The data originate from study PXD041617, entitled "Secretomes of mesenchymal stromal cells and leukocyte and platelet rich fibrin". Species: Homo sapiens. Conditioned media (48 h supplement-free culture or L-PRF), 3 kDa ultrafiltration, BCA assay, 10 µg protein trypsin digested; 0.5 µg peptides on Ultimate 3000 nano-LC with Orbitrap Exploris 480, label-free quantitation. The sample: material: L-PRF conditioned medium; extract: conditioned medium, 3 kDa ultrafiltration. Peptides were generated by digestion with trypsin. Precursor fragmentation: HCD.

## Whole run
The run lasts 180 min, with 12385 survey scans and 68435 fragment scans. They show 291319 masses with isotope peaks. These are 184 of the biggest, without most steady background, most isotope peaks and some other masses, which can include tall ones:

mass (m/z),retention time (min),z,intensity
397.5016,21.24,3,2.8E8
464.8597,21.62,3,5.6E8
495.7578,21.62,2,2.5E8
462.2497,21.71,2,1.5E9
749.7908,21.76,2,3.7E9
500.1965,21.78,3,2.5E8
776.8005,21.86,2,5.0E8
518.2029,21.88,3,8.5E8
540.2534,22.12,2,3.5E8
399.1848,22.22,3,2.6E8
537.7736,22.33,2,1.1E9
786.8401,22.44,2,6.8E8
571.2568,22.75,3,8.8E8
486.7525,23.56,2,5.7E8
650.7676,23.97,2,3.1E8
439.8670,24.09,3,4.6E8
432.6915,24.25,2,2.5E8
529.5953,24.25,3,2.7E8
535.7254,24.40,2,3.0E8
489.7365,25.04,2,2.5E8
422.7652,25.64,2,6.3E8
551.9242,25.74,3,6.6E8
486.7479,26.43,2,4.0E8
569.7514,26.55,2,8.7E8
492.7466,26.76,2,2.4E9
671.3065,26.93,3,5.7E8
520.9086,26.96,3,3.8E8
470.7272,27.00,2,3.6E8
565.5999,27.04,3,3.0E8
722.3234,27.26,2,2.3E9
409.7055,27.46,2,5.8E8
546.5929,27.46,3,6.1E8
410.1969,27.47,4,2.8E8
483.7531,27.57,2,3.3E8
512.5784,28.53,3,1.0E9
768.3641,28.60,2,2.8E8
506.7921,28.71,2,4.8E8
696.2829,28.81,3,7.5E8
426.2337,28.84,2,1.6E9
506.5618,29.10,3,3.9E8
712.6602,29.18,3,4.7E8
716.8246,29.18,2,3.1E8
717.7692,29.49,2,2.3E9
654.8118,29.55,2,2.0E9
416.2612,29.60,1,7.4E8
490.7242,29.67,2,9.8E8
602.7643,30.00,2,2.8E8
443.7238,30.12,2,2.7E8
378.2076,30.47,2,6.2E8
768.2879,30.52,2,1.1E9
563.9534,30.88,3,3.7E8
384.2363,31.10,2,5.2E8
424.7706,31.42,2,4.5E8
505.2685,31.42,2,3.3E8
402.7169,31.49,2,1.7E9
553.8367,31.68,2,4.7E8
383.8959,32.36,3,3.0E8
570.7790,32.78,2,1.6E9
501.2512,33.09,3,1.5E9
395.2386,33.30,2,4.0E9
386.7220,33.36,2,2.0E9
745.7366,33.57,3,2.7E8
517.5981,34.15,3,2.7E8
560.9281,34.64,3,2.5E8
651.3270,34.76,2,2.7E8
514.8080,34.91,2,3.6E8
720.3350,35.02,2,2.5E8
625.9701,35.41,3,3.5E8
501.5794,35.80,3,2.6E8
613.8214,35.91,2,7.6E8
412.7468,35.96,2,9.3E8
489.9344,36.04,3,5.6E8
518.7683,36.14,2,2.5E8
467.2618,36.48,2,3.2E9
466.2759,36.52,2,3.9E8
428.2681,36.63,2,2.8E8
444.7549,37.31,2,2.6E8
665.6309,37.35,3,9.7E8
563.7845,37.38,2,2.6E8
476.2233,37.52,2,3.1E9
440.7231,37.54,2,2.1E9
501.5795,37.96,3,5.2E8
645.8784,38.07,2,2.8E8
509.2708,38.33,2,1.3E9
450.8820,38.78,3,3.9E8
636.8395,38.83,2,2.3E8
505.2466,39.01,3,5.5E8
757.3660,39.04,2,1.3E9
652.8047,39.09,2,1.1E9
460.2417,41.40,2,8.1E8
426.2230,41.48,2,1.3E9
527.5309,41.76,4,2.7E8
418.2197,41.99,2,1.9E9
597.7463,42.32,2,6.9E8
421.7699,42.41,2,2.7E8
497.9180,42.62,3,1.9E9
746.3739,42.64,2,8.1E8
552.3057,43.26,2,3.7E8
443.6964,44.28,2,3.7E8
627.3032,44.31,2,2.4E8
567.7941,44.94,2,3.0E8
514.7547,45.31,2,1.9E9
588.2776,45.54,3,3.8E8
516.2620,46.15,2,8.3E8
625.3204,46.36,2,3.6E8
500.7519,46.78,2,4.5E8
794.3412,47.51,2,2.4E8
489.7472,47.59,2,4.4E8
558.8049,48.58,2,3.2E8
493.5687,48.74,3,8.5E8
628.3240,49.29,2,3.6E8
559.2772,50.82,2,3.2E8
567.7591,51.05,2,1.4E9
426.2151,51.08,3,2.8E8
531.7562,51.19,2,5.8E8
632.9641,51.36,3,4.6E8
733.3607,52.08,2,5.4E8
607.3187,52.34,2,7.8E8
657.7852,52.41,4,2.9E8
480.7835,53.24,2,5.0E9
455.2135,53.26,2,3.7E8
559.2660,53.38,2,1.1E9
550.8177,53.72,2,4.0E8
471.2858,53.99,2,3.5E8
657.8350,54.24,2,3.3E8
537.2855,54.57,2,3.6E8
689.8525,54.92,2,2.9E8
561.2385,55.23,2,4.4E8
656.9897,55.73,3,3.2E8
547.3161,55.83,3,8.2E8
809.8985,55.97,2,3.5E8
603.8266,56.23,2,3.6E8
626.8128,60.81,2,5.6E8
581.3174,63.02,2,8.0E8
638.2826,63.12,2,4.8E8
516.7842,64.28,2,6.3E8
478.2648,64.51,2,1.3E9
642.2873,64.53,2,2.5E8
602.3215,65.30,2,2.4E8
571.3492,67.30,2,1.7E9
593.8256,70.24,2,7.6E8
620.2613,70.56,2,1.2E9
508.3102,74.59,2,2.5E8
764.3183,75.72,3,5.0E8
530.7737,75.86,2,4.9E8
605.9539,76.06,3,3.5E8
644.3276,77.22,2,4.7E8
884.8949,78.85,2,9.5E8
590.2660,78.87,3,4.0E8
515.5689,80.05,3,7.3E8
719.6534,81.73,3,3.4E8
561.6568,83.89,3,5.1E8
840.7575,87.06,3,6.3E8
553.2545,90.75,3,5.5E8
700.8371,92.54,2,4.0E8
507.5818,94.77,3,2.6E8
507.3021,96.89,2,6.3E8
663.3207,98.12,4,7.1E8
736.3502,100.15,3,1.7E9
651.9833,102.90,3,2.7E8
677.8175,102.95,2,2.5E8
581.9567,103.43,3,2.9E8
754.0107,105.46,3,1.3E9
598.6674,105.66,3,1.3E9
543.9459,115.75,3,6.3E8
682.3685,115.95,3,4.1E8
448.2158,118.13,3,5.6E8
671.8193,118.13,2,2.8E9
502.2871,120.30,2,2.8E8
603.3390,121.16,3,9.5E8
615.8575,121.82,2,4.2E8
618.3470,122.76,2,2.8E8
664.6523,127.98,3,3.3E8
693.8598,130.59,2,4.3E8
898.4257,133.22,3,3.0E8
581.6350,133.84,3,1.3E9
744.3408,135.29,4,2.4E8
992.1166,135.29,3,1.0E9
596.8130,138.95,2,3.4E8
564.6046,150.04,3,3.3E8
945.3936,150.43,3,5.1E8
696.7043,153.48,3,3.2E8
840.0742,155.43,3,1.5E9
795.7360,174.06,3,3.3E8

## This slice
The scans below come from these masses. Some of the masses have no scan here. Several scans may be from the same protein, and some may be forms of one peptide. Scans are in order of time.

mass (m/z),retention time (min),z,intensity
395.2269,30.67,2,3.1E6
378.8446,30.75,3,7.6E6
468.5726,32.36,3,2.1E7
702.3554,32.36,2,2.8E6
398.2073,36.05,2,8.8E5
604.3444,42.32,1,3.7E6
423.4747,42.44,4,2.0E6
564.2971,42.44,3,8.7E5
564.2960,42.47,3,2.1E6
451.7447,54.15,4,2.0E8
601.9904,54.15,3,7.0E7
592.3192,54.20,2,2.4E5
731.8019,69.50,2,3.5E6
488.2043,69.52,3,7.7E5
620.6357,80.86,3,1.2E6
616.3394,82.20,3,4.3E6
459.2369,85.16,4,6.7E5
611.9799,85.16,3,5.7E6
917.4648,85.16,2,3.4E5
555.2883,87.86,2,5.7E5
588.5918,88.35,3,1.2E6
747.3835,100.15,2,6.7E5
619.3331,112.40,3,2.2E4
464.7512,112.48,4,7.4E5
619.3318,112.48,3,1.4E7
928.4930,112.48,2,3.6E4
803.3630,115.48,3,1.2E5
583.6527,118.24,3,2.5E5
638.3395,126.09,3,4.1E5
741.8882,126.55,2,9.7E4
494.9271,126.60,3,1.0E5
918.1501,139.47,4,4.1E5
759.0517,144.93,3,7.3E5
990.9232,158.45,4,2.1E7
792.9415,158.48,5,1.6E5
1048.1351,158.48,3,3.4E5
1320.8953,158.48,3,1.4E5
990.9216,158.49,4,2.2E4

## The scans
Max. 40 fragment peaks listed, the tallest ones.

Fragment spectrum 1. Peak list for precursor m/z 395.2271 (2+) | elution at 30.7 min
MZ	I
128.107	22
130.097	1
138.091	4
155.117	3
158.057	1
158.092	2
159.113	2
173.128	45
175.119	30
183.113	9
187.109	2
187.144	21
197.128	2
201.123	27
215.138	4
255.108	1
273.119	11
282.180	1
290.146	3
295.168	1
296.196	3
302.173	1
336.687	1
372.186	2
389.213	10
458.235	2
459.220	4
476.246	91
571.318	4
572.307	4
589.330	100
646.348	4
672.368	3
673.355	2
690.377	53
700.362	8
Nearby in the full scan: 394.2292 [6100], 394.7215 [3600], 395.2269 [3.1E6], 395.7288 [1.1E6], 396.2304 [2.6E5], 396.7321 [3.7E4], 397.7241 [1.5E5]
Ions assigned: y(1) = 175.119, y(2) = 290.146, y(3) = 389.213, y(4) = 476.246, y(5) = 589.330, y(5)++ = 295.168, y(6) = 690.377, b(2) = 201.123, y(1)-NH3 = 158.092, y(2)-NH3 = 273.119, y(3)-NH3 = 372.186, y(4)-H2O = 458.235, y(4)-NH3 = 459.220, y(5)-H2O = 571.318, y(5)-NH3 = 572.307, y(6)-H2O = 672.368, y(6)-NH3 = 673.355, y(6)-H2O++ = 336.687, b(2)-H2O = 183.113, b(3)-H2O = 296.196, a(2) = 173.128, internal SV-CO = 159.113, internal SV = 187.109, internal TI-CO = 187.144, internal TI-H2O = 197.128, internal TI = 215.138, internal TIS = 302.173
Putative IDs:
1. VTISVDR 0.99
Protein: Immunoglobulin heavy variable 4-30-2 (IGHV4-30-2, A0A087WSY4)

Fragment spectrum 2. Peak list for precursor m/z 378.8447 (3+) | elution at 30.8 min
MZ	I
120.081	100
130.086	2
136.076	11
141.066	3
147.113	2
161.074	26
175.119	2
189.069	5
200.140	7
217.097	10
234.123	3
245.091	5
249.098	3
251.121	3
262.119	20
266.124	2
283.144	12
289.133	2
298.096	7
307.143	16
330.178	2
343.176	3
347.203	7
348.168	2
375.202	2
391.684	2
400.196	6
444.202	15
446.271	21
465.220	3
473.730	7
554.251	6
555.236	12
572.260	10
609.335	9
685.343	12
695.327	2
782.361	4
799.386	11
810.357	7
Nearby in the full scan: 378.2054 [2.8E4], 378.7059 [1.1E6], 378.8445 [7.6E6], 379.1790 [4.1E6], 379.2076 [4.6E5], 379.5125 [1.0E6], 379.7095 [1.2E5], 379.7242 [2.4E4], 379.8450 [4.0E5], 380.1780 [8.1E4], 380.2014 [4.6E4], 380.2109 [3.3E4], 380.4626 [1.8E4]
Ions assigned: y(1) = 147.113, y(2) = 307.143, y(3) = 444.202, y(4) = 572.260, y(5) = 685.343, y(5)++ = 343.176, y(6) = 799.386, y(6)++ = 400.196, y(7)++ = 473.730, b(2) = 189.069, y(1)-NH3 = 130.086, y(2)-H2O = 289.133, y(4)-H2O = 554.251, y(4)-NH3 = 555.236, y(6)-NH3 = 782.361, y(6)-NH3++ = 391.684, y(7)-NH3++ = 465.220, a(2) = 161.074, internal FN-CO = 234.123, internal FN = 262.119, internal QH = 266.124, internal HC(cam) = 298.096, internal FNI = 375.202, Imm-F = 120.081
Putative IDs:
1. GMFNIQHC(cam)K 0.99
Protein: Alpha-1-antitrypsin (SERPINA1, P01009)

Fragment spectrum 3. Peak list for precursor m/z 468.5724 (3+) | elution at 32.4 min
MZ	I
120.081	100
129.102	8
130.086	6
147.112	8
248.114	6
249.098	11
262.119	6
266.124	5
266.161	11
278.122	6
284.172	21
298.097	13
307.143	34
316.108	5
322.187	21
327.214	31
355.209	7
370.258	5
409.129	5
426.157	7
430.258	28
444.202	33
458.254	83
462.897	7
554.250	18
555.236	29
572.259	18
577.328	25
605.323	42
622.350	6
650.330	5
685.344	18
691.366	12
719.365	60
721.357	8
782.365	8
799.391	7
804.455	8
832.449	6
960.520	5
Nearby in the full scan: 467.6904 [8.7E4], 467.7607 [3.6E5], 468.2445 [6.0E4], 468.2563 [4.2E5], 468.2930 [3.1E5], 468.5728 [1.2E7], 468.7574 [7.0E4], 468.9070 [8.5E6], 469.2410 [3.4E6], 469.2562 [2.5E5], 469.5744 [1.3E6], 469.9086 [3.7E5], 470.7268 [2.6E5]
Relative to scan 2, this peptide measures about 269.18 Da heavier. Shared peaks include scan 2's y(1), y(2), y(3), y(4), y(5) and y(6). Shifted by that mass: that scan's b(2) to 458.254 (b(4) here).
Ions assigned: y(1) = 147.112, y(2) = 307.143, y(3) = 444.202, y(4) = 572.259, y(5) = 685.344, y(6) = 799.391, b(3) = 327.214, b(4) = 458.254, b(5) = 605.323, b(6) = 719.365, b(7) = 832.449, y(1)-H2O = 129.102, y(1)-NH3 = 130.086, y(4)-H2O = 554.250, y(4)-NH3 = 555.236, y(4)-NH3++ = 278.122, y(6)-NH3 = 782.365, a(4) = 430.258, a(5) = 577.328, a(6) = 691.366, a(7) = 804.455, precursor-NH3+++ = 462.897, internal FN = 262.119, internal QH = 266.124, internal HC(cam) = 298.097, internal QHC(cam) = 426.157, Imm-F = 120.081
Putative IDs:
1. RLGMFNIQHC(cam)K 0.99
Protein: Alpha-1-antitrypsin (SERPINA1, P01009)

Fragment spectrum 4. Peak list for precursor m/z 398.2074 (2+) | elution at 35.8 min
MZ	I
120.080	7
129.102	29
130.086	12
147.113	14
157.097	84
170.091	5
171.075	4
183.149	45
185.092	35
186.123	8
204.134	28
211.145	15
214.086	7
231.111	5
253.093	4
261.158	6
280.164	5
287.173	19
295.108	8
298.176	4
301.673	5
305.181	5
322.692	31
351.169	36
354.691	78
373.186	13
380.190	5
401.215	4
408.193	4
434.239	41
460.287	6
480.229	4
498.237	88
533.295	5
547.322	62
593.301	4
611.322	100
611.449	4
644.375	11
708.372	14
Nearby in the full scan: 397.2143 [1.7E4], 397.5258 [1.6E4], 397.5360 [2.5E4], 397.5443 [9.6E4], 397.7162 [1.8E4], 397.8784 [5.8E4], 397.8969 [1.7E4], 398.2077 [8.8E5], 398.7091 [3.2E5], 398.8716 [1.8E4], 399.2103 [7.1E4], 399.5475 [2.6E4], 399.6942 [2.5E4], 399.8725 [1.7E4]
Ions assigned: y(1) = 147.113, y(2) = 204.134, y(3) = 351.169, y(4) = 498.237, y(5) = 611.322, y(6) = 708.372, y(6)++ = 354.691, b(2) = 185.092, b(3) = 298.176, y(1)-H2O = 129.102, y(1)-NH3 = 130.086, y(2)-H2O = 186.123, y(3)-CH4SO = 287.173, y(4)-CH4SO = 434.239, y(4)-H2O = 480.229, y(5)-CH4SO = 547.322, y(6)-CH4SO = 644.375, y(6)-CH4SO++ = 322.692, b(3)-H2O = 280.164, a(2) = 157.097, internal PL-CO = 183.149, internal PL = 211.145, internal LF = 261.158, internal LFM(ox) = 408.193, Imm-F = 120.080
Putative IDs:
1. SPLFM(ox)GK 0.99
Protein: Alpha-1-antitrypsin (SERPINA1, P01009)

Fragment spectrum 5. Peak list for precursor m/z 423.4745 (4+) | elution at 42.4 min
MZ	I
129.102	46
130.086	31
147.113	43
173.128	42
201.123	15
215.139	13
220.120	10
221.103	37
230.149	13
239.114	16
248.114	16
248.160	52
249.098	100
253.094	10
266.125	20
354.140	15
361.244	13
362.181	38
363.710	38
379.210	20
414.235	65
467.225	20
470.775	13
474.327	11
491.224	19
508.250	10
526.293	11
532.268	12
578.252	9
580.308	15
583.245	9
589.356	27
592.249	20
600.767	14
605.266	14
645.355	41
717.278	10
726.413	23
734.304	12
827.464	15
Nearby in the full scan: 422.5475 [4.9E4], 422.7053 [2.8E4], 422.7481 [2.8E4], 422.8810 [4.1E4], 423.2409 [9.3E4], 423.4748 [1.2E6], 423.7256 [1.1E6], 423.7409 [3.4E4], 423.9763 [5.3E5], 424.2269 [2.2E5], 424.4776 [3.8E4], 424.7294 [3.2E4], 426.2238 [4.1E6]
Ions assigned: y(1) = 147.113, y(2) = 248.160, y(3) = 361.244, y(4) = 474.327, y(5) = 589.356, y(6) = 726.413, y(6)++ = 363.710, y(7) = 827.464, y(7)++ = 414.235, y(8)++ = 470.775, b(2) = 266.125, b(3) = 379.210, b(4) = 508.250, y(1)-H2O = 129.102, y(1)-NH3 = 130.086, y(2)-H2O = 230.149, y(9)-H2O++ = 526.293, b(2)-H2O = 248.114, b(2)-NH3 = 249.098, b(3)-NH3 = 362.181, b(4)-NH3 = 491.224, b(5)-NH3 = 605.266, b(6)-NH3 = 734.304, b(10)-NH3++ = 600.767, internal LT = 215.139, internal TH-H2O = 221.103, internal TH = 239.114, internal HD = 253.094, internal THD = 354.140, internal LTHD = 467.225
Putative IDs:
1. QHLENELTHDIITK 0.99
Protein: Alpha-1-antitrypsin (SERPINA1, P01009)

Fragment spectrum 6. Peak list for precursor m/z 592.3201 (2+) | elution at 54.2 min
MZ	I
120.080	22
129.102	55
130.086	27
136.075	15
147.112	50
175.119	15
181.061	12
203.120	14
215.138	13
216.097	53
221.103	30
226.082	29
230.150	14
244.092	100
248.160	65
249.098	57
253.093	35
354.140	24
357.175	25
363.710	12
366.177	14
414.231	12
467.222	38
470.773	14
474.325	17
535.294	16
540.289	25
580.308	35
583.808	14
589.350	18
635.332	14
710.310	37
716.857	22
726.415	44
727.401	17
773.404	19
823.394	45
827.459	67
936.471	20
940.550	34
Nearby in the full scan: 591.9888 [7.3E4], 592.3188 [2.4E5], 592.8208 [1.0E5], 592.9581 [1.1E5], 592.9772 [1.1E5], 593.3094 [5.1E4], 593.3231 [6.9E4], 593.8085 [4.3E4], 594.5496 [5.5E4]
Against scan 5, the neutral mass is about 507.24 Da lighter. Recurring here: that scan's y(2), y(4), y(5), y(6), y(6)++, y(7), y(7)++ and y(8)++.
Ions assigned: y(1) = 147.112, y(2) = 248.160, y(4) = 474.325, y(5) = 589.350, y(6) = 726.415, y(6)++ = 363.710, y(7) = 827.459, y(7)++ = 414.231, y(8) = 940.550, y(8)++ = 470.773, y(9)++ = 535.294, b(2) = 244.092, b(3) = 357.175, b(6) = 710.310, b(7) = 823.394, b(8) = 936.471, y(1)-H2O = 129.102, y(1)-NH3 = 130.086, y(2)-H2O = 230.150, b(2)-H2O = 226.082, a(2) = 216.097, precursor-NH3++ = 583.808, internal LT = 215.138, internal HD = 253.093, internal THD = 354.140, internal HDI = 366.177, internal LTHD = 467.222
Putative IDs:
1. NELTHDIITK 0.99
Protein: Alpha-1-antitrypsin (SERPINA1, P01009)

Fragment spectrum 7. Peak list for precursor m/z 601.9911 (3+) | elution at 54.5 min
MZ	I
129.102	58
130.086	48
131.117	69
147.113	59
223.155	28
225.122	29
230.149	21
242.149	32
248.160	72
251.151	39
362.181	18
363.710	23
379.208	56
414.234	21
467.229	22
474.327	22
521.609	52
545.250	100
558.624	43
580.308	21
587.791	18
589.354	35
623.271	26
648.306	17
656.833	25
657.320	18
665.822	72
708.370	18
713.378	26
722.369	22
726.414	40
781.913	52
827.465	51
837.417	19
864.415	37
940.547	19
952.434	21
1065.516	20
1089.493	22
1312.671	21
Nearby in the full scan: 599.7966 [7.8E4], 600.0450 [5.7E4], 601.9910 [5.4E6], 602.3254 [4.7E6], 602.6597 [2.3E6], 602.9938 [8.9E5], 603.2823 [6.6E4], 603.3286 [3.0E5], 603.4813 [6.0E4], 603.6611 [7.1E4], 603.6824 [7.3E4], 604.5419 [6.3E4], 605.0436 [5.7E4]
Compared with scan 5, this peptide measures about 113.08 Da heavier. The peaks in common include that scan's y(1), y(2), y(4), y(5), y(6), y(6)++, y(7) and y(7)++. Shifted by that mass: that scan's b(2) to 379.208 (b(3) here).
Ions assigned: y(1) = 147.113, y(2) = 248.160, y(4) = 474.327, y(5) = 589.354, y(6) = 726.414, y(6)++ = 363.710, y(7) = 827.465, y(7)++ = 414.234, y(8) = 940.547, y(11) = 1312.671, y(11)++ = 656.833, y(12)++ = 713.378, y(13)++ = 781.913, y(13)+++ = 521.609, b(2) = 242.149, b(3) = 379.208, b(7) = 864.415, b(11)++ = 665.822, b(12)++ = 722.369, y(1)-H2O = 129.102, y(1)-NH3 = 130.086, y(2)-H2O = 230.149, b(2)-NH3 = 225.122, b(3)-NH3 = 362.181, internal HL-CO = 223.155, internal HL = 251.151
Putative IDs:
1. LQHLENELTHDIITK 0.99
Protein: Alpha-1-antitrypsin (SERPINA1, P01009)

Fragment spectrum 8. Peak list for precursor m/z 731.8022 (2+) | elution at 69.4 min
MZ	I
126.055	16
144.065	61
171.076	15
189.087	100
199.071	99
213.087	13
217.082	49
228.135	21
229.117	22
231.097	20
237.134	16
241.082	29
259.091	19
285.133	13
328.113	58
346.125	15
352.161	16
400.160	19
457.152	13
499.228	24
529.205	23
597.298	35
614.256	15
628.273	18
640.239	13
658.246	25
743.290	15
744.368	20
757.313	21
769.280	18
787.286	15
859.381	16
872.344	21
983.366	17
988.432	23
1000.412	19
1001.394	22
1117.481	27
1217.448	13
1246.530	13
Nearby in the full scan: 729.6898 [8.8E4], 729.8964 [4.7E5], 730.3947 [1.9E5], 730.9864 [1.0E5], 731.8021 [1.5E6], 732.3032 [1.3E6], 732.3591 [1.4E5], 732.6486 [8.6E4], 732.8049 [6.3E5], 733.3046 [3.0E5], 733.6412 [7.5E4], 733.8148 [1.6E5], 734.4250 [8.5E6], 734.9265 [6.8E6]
Ions assigned: y(5) = 597.298, y(6) = 744.368, y(8) = 988.432, y(9) = 1117.481, y(10) = 1246.530, b(2) = 217.082, b(3) = 346.125, b(10) = 1217.448, y(2)-H2O = 228.135, y(2)-NH3 = 229.117, b(2)-H2O = 199.071, b(3)-H2O = 328.113, b(4)-H2O = 457.152, a(2) = 189.087, internal TE-H2O = 213.087, internal TE = 231.097, internal HV = 237.134, internal EE-H2O = 241.082, internal EE = 259.091, internal FH = 285.133, internal HVD = 352.161, internal DFH = 400.160, internal DFHV = 499.228, internal EDFH = 529.205
Putative IDs:
1. DTEEEDFHVDQV 0.99
Protein: Alpha-1-antitrypsin (SERPINA1, P01009)

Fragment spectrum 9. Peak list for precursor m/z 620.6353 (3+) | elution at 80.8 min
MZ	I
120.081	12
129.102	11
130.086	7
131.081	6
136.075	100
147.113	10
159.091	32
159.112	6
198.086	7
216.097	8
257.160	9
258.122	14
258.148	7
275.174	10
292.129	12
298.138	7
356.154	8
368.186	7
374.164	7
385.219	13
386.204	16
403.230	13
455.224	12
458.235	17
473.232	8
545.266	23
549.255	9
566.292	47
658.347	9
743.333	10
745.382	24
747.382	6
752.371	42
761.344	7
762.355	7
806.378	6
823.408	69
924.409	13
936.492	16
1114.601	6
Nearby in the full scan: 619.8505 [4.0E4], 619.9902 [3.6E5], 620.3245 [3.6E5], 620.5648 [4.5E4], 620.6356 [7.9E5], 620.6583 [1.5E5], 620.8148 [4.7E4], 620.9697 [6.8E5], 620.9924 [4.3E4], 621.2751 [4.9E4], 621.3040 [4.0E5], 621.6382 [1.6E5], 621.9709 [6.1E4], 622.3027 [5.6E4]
Ions assigned: none made
Putative IDs: no reliable match

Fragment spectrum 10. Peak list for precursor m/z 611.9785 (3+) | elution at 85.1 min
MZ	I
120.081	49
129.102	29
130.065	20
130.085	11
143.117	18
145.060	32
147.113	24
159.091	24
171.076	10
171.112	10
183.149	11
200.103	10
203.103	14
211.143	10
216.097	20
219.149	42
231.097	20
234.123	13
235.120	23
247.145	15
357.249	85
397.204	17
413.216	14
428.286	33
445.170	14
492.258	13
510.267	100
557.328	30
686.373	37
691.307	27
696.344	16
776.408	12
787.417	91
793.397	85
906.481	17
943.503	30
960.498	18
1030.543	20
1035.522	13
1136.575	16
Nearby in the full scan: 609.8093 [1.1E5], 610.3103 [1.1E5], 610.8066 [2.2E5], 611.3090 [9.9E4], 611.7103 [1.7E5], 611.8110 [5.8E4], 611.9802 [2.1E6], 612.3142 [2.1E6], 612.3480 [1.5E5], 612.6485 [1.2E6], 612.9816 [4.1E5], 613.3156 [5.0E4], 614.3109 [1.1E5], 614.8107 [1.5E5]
Ions assigned: y(1) = 147.113, y(3) = 357.249, y(4) = 428.286, y(5) = 557.328, y(6) = 686.373, y(7) = 787.417, y(9) = 943.503, y(10) = 1030.543, b(2) = 247.145, b(7) = 691.307, y(1)-H2O = 129.102, y(1)-NH3 = 130.085, a(2) = 219.149, internal SG = 145.060, internal PL-CO = 183.149, internal TE-CO = 203.103, internal PL = 211.143, internal TE = 231.097, Imm-F = 120.081
Putative IDs:
1. VFSNGADLSGVTEEAPLK 0.99
Protein: Alpha-1-antitrypsin (SERPINA1, P01009)

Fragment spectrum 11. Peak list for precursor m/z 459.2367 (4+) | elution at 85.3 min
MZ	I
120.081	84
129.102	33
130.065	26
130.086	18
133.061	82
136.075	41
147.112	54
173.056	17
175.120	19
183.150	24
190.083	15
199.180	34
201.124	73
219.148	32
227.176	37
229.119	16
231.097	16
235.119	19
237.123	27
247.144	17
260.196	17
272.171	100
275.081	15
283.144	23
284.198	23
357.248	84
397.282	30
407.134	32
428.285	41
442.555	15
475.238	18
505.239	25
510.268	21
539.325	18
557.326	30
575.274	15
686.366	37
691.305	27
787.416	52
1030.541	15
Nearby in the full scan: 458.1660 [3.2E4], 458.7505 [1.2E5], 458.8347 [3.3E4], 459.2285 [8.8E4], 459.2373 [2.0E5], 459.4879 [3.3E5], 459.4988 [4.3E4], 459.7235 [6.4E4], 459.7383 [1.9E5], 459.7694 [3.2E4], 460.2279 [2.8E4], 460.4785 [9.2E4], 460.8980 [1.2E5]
Same neutral mass as scan 10, in a different charge state and at about the same time. The peaks in common include that scan's b(7), y(1), y(3), y(4), y(5), y(6), y(7) and y(10).
Ions assigned: y(1) = 147.112, y(2) = 260.196, y(3) = 357.248, y(4) = 428.285, y(5) = 557.326, y(6) = 686.366, y(7) = 787.416, y(10) = 1030.541, b(2) = 247.144, b(5) = 505.239, b(7) = 691.305, y(1)-H2O = 129.102, y(1)-NH3 = 130.086, a(2) = 219.148, internal LS = 201.124, internal DL = 229.119, internal TE = 231.097, Imm-F = 120.081
Putative IDs:
1. VFSNGADLSGVTEEAPLK 0.99
Protein: Alpha-1-antitrypsin (SERPINA1, P01009)

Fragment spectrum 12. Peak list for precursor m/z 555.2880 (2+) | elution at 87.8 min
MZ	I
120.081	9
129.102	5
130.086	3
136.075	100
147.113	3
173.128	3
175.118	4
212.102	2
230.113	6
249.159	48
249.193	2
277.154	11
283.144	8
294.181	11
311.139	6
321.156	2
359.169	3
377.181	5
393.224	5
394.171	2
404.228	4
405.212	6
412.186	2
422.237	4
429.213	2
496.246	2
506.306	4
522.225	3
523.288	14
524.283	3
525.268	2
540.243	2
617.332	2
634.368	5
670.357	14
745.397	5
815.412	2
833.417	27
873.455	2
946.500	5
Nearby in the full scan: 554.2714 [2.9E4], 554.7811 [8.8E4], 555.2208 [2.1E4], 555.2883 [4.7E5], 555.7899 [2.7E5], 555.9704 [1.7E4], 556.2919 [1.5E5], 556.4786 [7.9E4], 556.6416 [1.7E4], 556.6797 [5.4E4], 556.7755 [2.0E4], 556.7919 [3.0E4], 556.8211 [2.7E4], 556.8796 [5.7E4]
Ions assigned: y(1) = 147.113, y(2) = 294.181, y(3) = 422.237, y(4) = 523.288, y(5) = 670.357, y(6) = 833.417, y(7) = 946.500, b(2) = 277.154, y(1)-H2O = 129.102, y(1)-NH3 = 130.086, y(3)-H2O = 404.228, y(3)-NH3 = 405.212, y(6)-H2O = 815.412, a(2) = 249.159, internal TQ-H2O = 212.102, internal TQ = 230.113, internal YF-CO = 283.144, internal YF = 311.139, internal FTQ-H2O = 359.169, internal FTQ = 377.181, internal YFT = 412.186, internal LYFT = 525.268, internal YFTQ = 540.243, Imm-F = 120.081, Imm-Y = 136.075
Putative IDs:
1. YLYFTQFK 0.99
Protein: Myeloid-derived growth factor (MYDGF, Q969H8)

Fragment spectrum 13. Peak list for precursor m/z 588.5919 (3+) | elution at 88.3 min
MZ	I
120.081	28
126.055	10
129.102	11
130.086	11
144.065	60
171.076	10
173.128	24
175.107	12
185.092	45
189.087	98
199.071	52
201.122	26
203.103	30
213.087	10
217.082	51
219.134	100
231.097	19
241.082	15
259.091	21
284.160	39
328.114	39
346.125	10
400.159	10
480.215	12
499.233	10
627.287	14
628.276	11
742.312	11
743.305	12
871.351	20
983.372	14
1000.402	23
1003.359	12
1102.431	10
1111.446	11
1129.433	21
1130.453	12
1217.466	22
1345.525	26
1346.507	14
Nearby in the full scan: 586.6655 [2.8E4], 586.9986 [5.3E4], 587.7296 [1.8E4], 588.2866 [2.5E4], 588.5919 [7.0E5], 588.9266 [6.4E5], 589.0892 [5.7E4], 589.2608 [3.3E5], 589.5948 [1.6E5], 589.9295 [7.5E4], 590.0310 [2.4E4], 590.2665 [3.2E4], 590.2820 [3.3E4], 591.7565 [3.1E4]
Against scan 8, this peptide measures about 301.16 Da heavier. Recurring here: that scan's b(2), b(3) and b(10).
Ions assigned: y(2) = 219.134, b(2) = 217.082, b(3) = 346.125, b(8) = 1003.359, b(9) = 1102.431, b(10) = 1217.466, b(11) = 1345.525, y(2)-H2O = 201.122, b(2)-H2O = 199.071, b(3)-H2O = 328.114, a(2) = 189.087, internal TT-CO = 175.107, internal TT-H2O = 185.092, internal TT = 203.103, internal TE-H2O = 213.087, internal TE = 231.097, internal EE-H2O = 241.082, internal EE = 259.091, internal DFH = 400.159, internal DFHV = 499.233, Imm-F = 120.081
Putative IDs:
1. DTEEEDFHVDQVTTV 0.99
Protein: Alpha-1-antitrypsin (SERPINA1, P01009)

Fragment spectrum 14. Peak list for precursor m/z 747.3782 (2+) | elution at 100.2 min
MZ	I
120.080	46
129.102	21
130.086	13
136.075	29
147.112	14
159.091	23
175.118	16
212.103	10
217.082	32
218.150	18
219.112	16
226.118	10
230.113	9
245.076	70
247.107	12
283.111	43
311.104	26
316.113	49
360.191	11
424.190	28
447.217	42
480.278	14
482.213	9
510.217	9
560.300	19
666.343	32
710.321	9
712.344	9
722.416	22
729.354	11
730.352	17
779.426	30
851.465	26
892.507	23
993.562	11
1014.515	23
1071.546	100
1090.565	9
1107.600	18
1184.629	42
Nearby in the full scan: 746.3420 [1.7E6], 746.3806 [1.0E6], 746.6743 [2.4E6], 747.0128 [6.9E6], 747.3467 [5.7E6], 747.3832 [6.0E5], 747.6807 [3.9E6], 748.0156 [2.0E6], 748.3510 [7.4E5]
Ions assigned: y(1) = 147.112, y(2) = 218.150, y(4) = 480.278, y(6) = 666.343, y(7) = 779.426, y(8) = 892.507, y(9) = 993.562, y(10) = 1107.600, b(2) = 245.076, b(3) = 316.113, y(1)-H2O = 129.102, y(1)-NH3 = 130.086, y(10)-NH3 = 1090.565, a(2) = 217.082, Imm-Y = 136.075
Putative IDs:
1. DEAANTLIADYVAK 0.99
Protein: Collectin-10 (COLEC10, Q9Y6Z7)
Likely also present: M(ox)YLGYEYVTAIR [z=2] - y(1) = 175.118, b(2) = 311.104, b(3) = 424.190, y(6) = 722.416, y(8) = 1014.515, y(9) = 1071.546, y(10) = 1184.629

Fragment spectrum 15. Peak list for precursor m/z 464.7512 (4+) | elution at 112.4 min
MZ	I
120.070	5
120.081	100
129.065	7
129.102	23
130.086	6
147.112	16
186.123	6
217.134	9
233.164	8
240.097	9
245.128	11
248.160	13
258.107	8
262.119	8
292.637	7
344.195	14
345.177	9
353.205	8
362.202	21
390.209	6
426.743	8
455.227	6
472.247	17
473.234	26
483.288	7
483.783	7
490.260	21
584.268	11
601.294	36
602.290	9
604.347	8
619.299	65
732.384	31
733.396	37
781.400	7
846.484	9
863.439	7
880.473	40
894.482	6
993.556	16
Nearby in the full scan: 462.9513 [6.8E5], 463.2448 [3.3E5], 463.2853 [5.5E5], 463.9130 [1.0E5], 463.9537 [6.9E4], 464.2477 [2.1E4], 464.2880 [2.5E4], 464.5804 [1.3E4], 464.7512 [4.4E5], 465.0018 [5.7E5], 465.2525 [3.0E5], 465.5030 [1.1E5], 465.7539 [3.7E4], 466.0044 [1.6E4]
Ions assigned: y(1) = 147.112, y(2) = 248.160, y(3) = 362.202, y(4) = 490.260, y(5) = 619.299, y(6) = 732.384, y(7) = 863.439, b(2) = 262.119, b(3) = 390.209, b(6) = 733.396, b(7) = 880.473, b(8) = 993.556, y(1)-H2O = 129.102, y(1)-NH3 = 130.086, y(3)-H2O = 344.195, y(3)-NH3 = 345.177, y(4)-H2O = 472.247, y(4)-NH3 = 473.234, y(5)-H2O = 601.294, y(5)-NH3 = 602.290, internal PF-CO = 217.134, internal EQ-H2O = 240.097, internal PF = 245.128, internal EQ = 258.107, internal PFVFL = 604.347, Imm-F = 120.081
Putative IDs:
1. FNKPFVFLMIEQNTK 0.99
Protein: Alpha-1-antitrypsin (SERPINA1, P01009)

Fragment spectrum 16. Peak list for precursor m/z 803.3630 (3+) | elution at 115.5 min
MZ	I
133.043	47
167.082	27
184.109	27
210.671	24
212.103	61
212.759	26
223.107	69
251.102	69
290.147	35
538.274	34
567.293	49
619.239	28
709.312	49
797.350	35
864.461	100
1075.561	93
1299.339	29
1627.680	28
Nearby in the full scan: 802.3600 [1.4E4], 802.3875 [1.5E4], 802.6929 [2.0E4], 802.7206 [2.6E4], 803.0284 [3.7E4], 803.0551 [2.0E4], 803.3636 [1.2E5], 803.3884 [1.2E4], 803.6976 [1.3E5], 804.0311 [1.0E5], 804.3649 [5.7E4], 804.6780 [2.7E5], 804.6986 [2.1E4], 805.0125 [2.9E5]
Ions assigned: y(4) = 567.293, y(7) = 864.461, y(9) = 1075.561, b(2) = 251.102, a(2) = 223.107, precursor-H2O+++ = 797.350, internal PN = 212.103, Imm-C(cam) = 133.043
Putative IDs:
1. SYLSMVGSC(cam)C(cam)TSPNPTVC(cam)FLK 0.60
2. something unlisted 0.40
Protein: Vitamin D-binding protein (GC, Q3MHN5, Bos taurus), a common contaminant, if the peptide is right

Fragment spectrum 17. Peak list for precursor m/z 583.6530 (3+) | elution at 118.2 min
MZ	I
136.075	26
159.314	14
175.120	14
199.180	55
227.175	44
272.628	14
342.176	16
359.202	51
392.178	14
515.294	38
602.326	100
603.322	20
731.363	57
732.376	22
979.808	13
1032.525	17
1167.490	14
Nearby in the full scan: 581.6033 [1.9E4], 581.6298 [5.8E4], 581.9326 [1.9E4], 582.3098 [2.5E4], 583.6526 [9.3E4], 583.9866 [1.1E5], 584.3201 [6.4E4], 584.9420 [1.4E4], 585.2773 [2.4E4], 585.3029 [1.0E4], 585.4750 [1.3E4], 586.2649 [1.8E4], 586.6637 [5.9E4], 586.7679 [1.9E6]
Ions assigned: y(1) = 175.120, y(3) = 359.202, y(5) = 515.294, y(6) = 602.326, b(2) = 227.175, y(3)-NH3 = 342.176, a(2) = 199.180, Imm-Y = 136.075
Putative IDs:
1. LIYYTSRLHSGVPSR 0.90

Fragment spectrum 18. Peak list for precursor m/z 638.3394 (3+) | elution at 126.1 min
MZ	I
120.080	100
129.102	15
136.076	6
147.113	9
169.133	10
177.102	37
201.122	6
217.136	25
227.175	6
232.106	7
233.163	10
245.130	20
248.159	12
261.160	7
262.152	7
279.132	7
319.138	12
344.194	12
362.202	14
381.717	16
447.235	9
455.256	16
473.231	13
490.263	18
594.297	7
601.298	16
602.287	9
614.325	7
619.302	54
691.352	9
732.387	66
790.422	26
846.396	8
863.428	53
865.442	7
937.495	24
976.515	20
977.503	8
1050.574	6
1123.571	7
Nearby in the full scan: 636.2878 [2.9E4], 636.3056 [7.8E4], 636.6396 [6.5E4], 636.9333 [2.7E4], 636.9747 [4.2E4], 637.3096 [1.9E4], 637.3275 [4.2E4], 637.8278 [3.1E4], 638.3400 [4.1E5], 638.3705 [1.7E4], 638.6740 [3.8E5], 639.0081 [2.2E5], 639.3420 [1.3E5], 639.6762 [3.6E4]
Compared with scan 15, the neutral mass is about 57.02 Da heavier. Recurring here: scan 15's y(1), y(2), y(3), y(4), y(5), y(6) and y(7). Moved by the same mass: scan 15's b(2) to 319.138, b(3) to 447.235, b(6) to 790.422, b(7) to 937.495, b(8) to 1050.574.
Ions assigned: y(1) = 147.113, y(2) = 248.159, y(3) = 362.202, y(4) = 490.263, y(5) = 619.302, y(6) = 732.387, y(7) = 863.428, y(8) = 976.515, y(9) = 1123.571, b(2) = 319.138, b(3) = 447.235, b(5) = 691.352, b(6) = 790.422, b(7) = 937.495, b(8) = 1050.574, y(1)-H2O = 129.102, y(3)-H2O = 344.194, y(4)-NH3 = 473.231, y(5)-H2O = 601.298, y(5)-NH3 = 602.287, y(7)-NH3 = 846.396, a(1) = 177.102, internal LM-CO = 217.136, internal FL-CO = 233.163, internal LM = 245.130, internal FL = 261.160, Imm-F = 120.080
Putative IDs:
1. (cam)-FNKPFVFLMIEQNTK 0.70
2. something unlisted 0.30
Protein: Alpha-1-antitrypsin (SERPINA1, P01009), if the peptide is right

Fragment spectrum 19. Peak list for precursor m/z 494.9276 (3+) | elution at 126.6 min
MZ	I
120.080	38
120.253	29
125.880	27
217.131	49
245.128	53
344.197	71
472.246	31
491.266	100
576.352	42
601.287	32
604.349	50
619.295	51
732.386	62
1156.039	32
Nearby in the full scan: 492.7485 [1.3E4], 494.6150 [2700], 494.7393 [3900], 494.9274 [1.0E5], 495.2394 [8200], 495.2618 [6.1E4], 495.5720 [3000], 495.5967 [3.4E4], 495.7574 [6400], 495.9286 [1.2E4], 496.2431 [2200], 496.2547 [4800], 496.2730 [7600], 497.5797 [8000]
Ions assigned: y(5) = 619.295, y(6) = 732.386, b(2) = 245.128, b(3) = 344.197, b(4) = 491.266, b(5) = 604.349, y(4)-H2O = 472.246, y(5)-H2O = 601.287, a(2) = 217.131, a(5) = 576.352, Imm-F = 120.080
Putative IDs:
1. PFVFLM(ox)IEQNTK 0.99
Protein: Alpha-1-antitrypsin (SERPINA1, P01009)

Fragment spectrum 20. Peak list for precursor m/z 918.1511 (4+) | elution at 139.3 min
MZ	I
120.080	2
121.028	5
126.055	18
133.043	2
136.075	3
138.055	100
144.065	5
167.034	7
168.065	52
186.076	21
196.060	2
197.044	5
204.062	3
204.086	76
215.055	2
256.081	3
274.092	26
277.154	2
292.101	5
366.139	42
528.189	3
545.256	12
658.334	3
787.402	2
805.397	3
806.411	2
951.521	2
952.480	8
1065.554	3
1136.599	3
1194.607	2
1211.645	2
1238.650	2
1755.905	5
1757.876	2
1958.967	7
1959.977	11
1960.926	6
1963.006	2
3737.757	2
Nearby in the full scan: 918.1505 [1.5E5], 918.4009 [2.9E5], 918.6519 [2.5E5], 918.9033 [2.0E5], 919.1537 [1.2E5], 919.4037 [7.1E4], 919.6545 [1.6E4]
Ions assigned: y(5) = 545.256, y(6) = 658.334, y(7) = 805.397, y(8) = 952.480, y(9) = 1065.554, y(10) = 1136.599, b(2) = 277.154, b(11) = 1211.645, b(8)-NH3 = 787.402, b(11)-NH3 = 1194.607, HexNAc fragment = 138.055, HexNAc fragment = 144.065, HexNAc-2H2O = 168.065, HexNAc-H2O = 186.076, HexNAc = 204.086, NeuAc-H2O = 274.092, NeuAc = 292.101, HexHexNAc = 366.139, Hex2HexNAc = 528.189, Y0 = 1755.905, Y1 = 1958.967, Imm-F = 120.080, Imm-Y = 136.075, Y1 isotope = 1959.977
Putative IDs:
1. YLGN(HexNAc4Hex5NeuAc1)ATAIFFLPDEGK 0.90
Protein: Alpha-1-antitrypsin (SERPINA1, P01009)

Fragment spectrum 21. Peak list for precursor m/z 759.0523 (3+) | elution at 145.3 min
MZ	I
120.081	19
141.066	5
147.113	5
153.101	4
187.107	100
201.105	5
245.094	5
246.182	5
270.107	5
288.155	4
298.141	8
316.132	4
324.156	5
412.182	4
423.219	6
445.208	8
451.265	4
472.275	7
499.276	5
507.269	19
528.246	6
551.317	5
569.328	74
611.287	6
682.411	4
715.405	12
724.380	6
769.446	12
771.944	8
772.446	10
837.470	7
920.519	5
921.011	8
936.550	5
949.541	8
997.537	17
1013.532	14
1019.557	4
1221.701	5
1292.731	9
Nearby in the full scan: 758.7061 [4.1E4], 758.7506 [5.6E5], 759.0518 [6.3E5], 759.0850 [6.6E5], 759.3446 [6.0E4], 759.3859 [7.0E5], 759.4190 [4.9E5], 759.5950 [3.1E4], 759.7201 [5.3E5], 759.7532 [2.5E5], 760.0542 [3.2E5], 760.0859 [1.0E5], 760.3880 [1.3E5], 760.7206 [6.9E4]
Ions assigned: y(1) = 147.113, y(2) = 246.182, y(4) = 472.275, y(5) = 569.328, y(6) = 682.411, y(7) = 769.446, y(9) = 1013.532, y(9)++ = 507.269, y(5)-H2O = 551.317, b(2)-H2O = 141.066, b(3)-H2O = 270.107, b(5)-H2O = 412.182, internal PPE = 324.156, internal IPM(ox)S = 445.208, Imm-F = 120.081
Putative IDs:
1. GTEAAGAMFLEAIPM(ox)SIPPEVK 0.75
2. GTEAAGAM(ox)FLEAIPMSIPPEVK 0.10
Localization is not certain.
Protein: Alpha-1-antitrypsin (SERPINA1, P01009)

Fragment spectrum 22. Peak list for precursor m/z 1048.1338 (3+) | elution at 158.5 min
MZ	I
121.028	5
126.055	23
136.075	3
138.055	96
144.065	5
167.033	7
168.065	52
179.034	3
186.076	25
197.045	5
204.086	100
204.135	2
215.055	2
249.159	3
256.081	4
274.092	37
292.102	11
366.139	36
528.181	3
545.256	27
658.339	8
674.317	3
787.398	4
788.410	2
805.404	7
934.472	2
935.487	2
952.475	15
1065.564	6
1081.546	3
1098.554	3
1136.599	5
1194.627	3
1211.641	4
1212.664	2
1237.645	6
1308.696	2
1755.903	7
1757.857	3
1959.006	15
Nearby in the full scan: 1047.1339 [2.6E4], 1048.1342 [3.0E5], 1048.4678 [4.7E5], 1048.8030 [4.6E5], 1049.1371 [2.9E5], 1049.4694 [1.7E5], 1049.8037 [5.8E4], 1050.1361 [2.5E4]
Ions assigned: none made
Putative IDs: unidentified

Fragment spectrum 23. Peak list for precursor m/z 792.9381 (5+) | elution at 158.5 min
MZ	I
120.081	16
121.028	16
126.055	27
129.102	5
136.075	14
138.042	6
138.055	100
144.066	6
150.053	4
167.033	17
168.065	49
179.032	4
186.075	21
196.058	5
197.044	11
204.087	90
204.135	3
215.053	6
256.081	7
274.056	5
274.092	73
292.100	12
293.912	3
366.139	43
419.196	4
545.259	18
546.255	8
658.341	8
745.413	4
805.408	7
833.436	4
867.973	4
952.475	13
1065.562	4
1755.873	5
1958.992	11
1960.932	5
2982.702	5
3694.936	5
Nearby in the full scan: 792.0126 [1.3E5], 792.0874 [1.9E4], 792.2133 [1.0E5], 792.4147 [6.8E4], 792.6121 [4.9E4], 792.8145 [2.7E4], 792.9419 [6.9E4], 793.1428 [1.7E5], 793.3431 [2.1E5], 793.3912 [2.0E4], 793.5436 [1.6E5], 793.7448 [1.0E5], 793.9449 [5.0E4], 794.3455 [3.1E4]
Ions assigned: y(2) = 204.135, y(5) = 545.259, y(6) = 658.341, y(7) = 805.408, y(8) = 952.475, y(9) = 1065.562, y(1)-H2O = 129.102, HexNAc fragment = 138.055, HexNAc fragment = 144.066, HexNAc-2H2O = 168.065, HexNAc-H2O = 186.075, HexNAc = 204.087, NeuAc-H2O = 274.092, NeuAc = 292.100, HexHexNAc = 366.139, Y0 = 1755.873, Y1 = 1958.992, Imm-F = 120.081, Imm-Y = 136.075
Putative IDs:
1. YLGN(HexNAc4Hex5NeuAc2)ATAIFFLPDEGK 0.90
Protein: Alpha-1-antitrypsin (SERPINA1, P01009)

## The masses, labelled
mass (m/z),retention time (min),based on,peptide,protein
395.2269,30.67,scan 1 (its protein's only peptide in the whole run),VTISVDR,IGHV4-30-2 (rests on one peptide)
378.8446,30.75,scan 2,GMFNIQHC(cam)K,SERPINA1
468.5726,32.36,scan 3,RLGMFNIQHC(cam)K,SERPINA1
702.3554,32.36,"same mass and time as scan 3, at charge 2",RLGMFNIQHC(cam)K,SERPINA1
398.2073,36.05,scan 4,SPLFM(ox)GK,SERPINA1
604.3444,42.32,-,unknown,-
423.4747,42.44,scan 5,QHLENELTHDIITK,SERPINA1
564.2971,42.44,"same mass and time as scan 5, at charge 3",QHLENELTHDIITK,SERPINA1
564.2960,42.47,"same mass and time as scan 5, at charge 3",QHLENELTHDIITK,SERPINA1
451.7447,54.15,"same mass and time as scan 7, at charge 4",LQHLENELTHDIITK,SERPINA1
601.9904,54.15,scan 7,LQHLENELTHDIITK,SERPINA1
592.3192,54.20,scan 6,NELTHDIITK,SERPINA1
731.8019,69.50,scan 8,DTEEEDFHVDQV,SERPINA1
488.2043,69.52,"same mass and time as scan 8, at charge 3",DTEEEDFHVDQV,SERPINA1
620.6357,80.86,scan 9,unknown,-
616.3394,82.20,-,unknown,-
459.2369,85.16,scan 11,VFSNGADLSGVTEEAPLK,SERPINA1
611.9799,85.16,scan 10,VFSNGADLSGVTEEAPLK,SERPINA1
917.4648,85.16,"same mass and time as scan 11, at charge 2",VFSNGADLSGVTEEAPLK,SERPINA1
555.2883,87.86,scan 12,YLYFTQFK,MYDGF
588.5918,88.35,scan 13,DTEEEDFHVDQVTTV,SERPINA1
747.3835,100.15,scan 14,DEAANTLIADYVAK,COLEC10
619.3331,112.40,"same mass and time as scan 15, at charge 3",FNKPFVFLMIEQNTK,SERPINA1
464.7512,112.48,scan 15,FNKPFVFLMIEQNTK,SERPINA1
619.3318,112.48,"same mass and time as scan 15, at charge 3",FNKPFVFLMIEQNTK,SERPINA1
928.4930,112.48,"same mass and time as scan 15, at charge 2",FNKPFVFLMIEQNTK,SERPINA1
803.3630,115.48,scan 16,SYLSMVGSC(cam)C(cam)TSPNPTVC(cam)FLK (uncertain),"GC of Bos taurus, a contaminant, if the peptide is right"
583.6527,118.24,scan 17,LIYYTSRLHSGVPSR,-
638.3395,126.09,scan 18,(cam)-FNKPFVFLMIEQNTK (uncertain),"SERPINA1, if the peptide is right"
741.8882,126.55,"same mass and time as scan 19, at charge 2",PFVFLM(ox)IEQNTK,SERPINA1
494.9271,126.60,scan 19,PFVFLM(ox)IEQNTK,SERPINA1
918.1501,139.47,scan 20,YLGN(HexNAc4Hex5NeuAc1)ATAIFFLPDEGK,SERPINA1
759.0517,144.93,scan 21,GTEAAGAMFLEAIPM(ox)SIPPEVK (site uncertain),SERPINA1
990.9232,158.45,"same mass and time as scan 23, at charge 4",YLGN(HexNAc4Hex5NeuAc2)ATAIFFLPDEGK,SERPINA1
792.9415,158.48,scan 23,YLGN(HexNAc4Hex5NeuAc2)ATAIFFLPDEGK,SERPINA1
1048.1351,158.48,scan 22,unknown,-
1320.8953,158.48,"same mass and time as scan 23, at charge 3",YLGN(HexNAc4Hex5NeuAc2)ATAIFFLPDEGK,SERPINA1
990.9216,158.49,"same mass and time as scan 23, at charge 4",YLGN(HexNAc4Hex5NeuAc2)ATAIFFLPDEGK,SERPINA1

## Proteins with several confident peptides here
- Scans 2, 3, 4, 5, 6, 7, 8, 10, 11, 13, 15, 19, 20, 21 and 23: 13 peptides of Alpha-1-antitrypsin (SERPINA1, P01009). These scans cover residues 226-240, 247-257, 268-298, 335-352 and 368-411 of its 418 residues. Scan 18 may belong here too.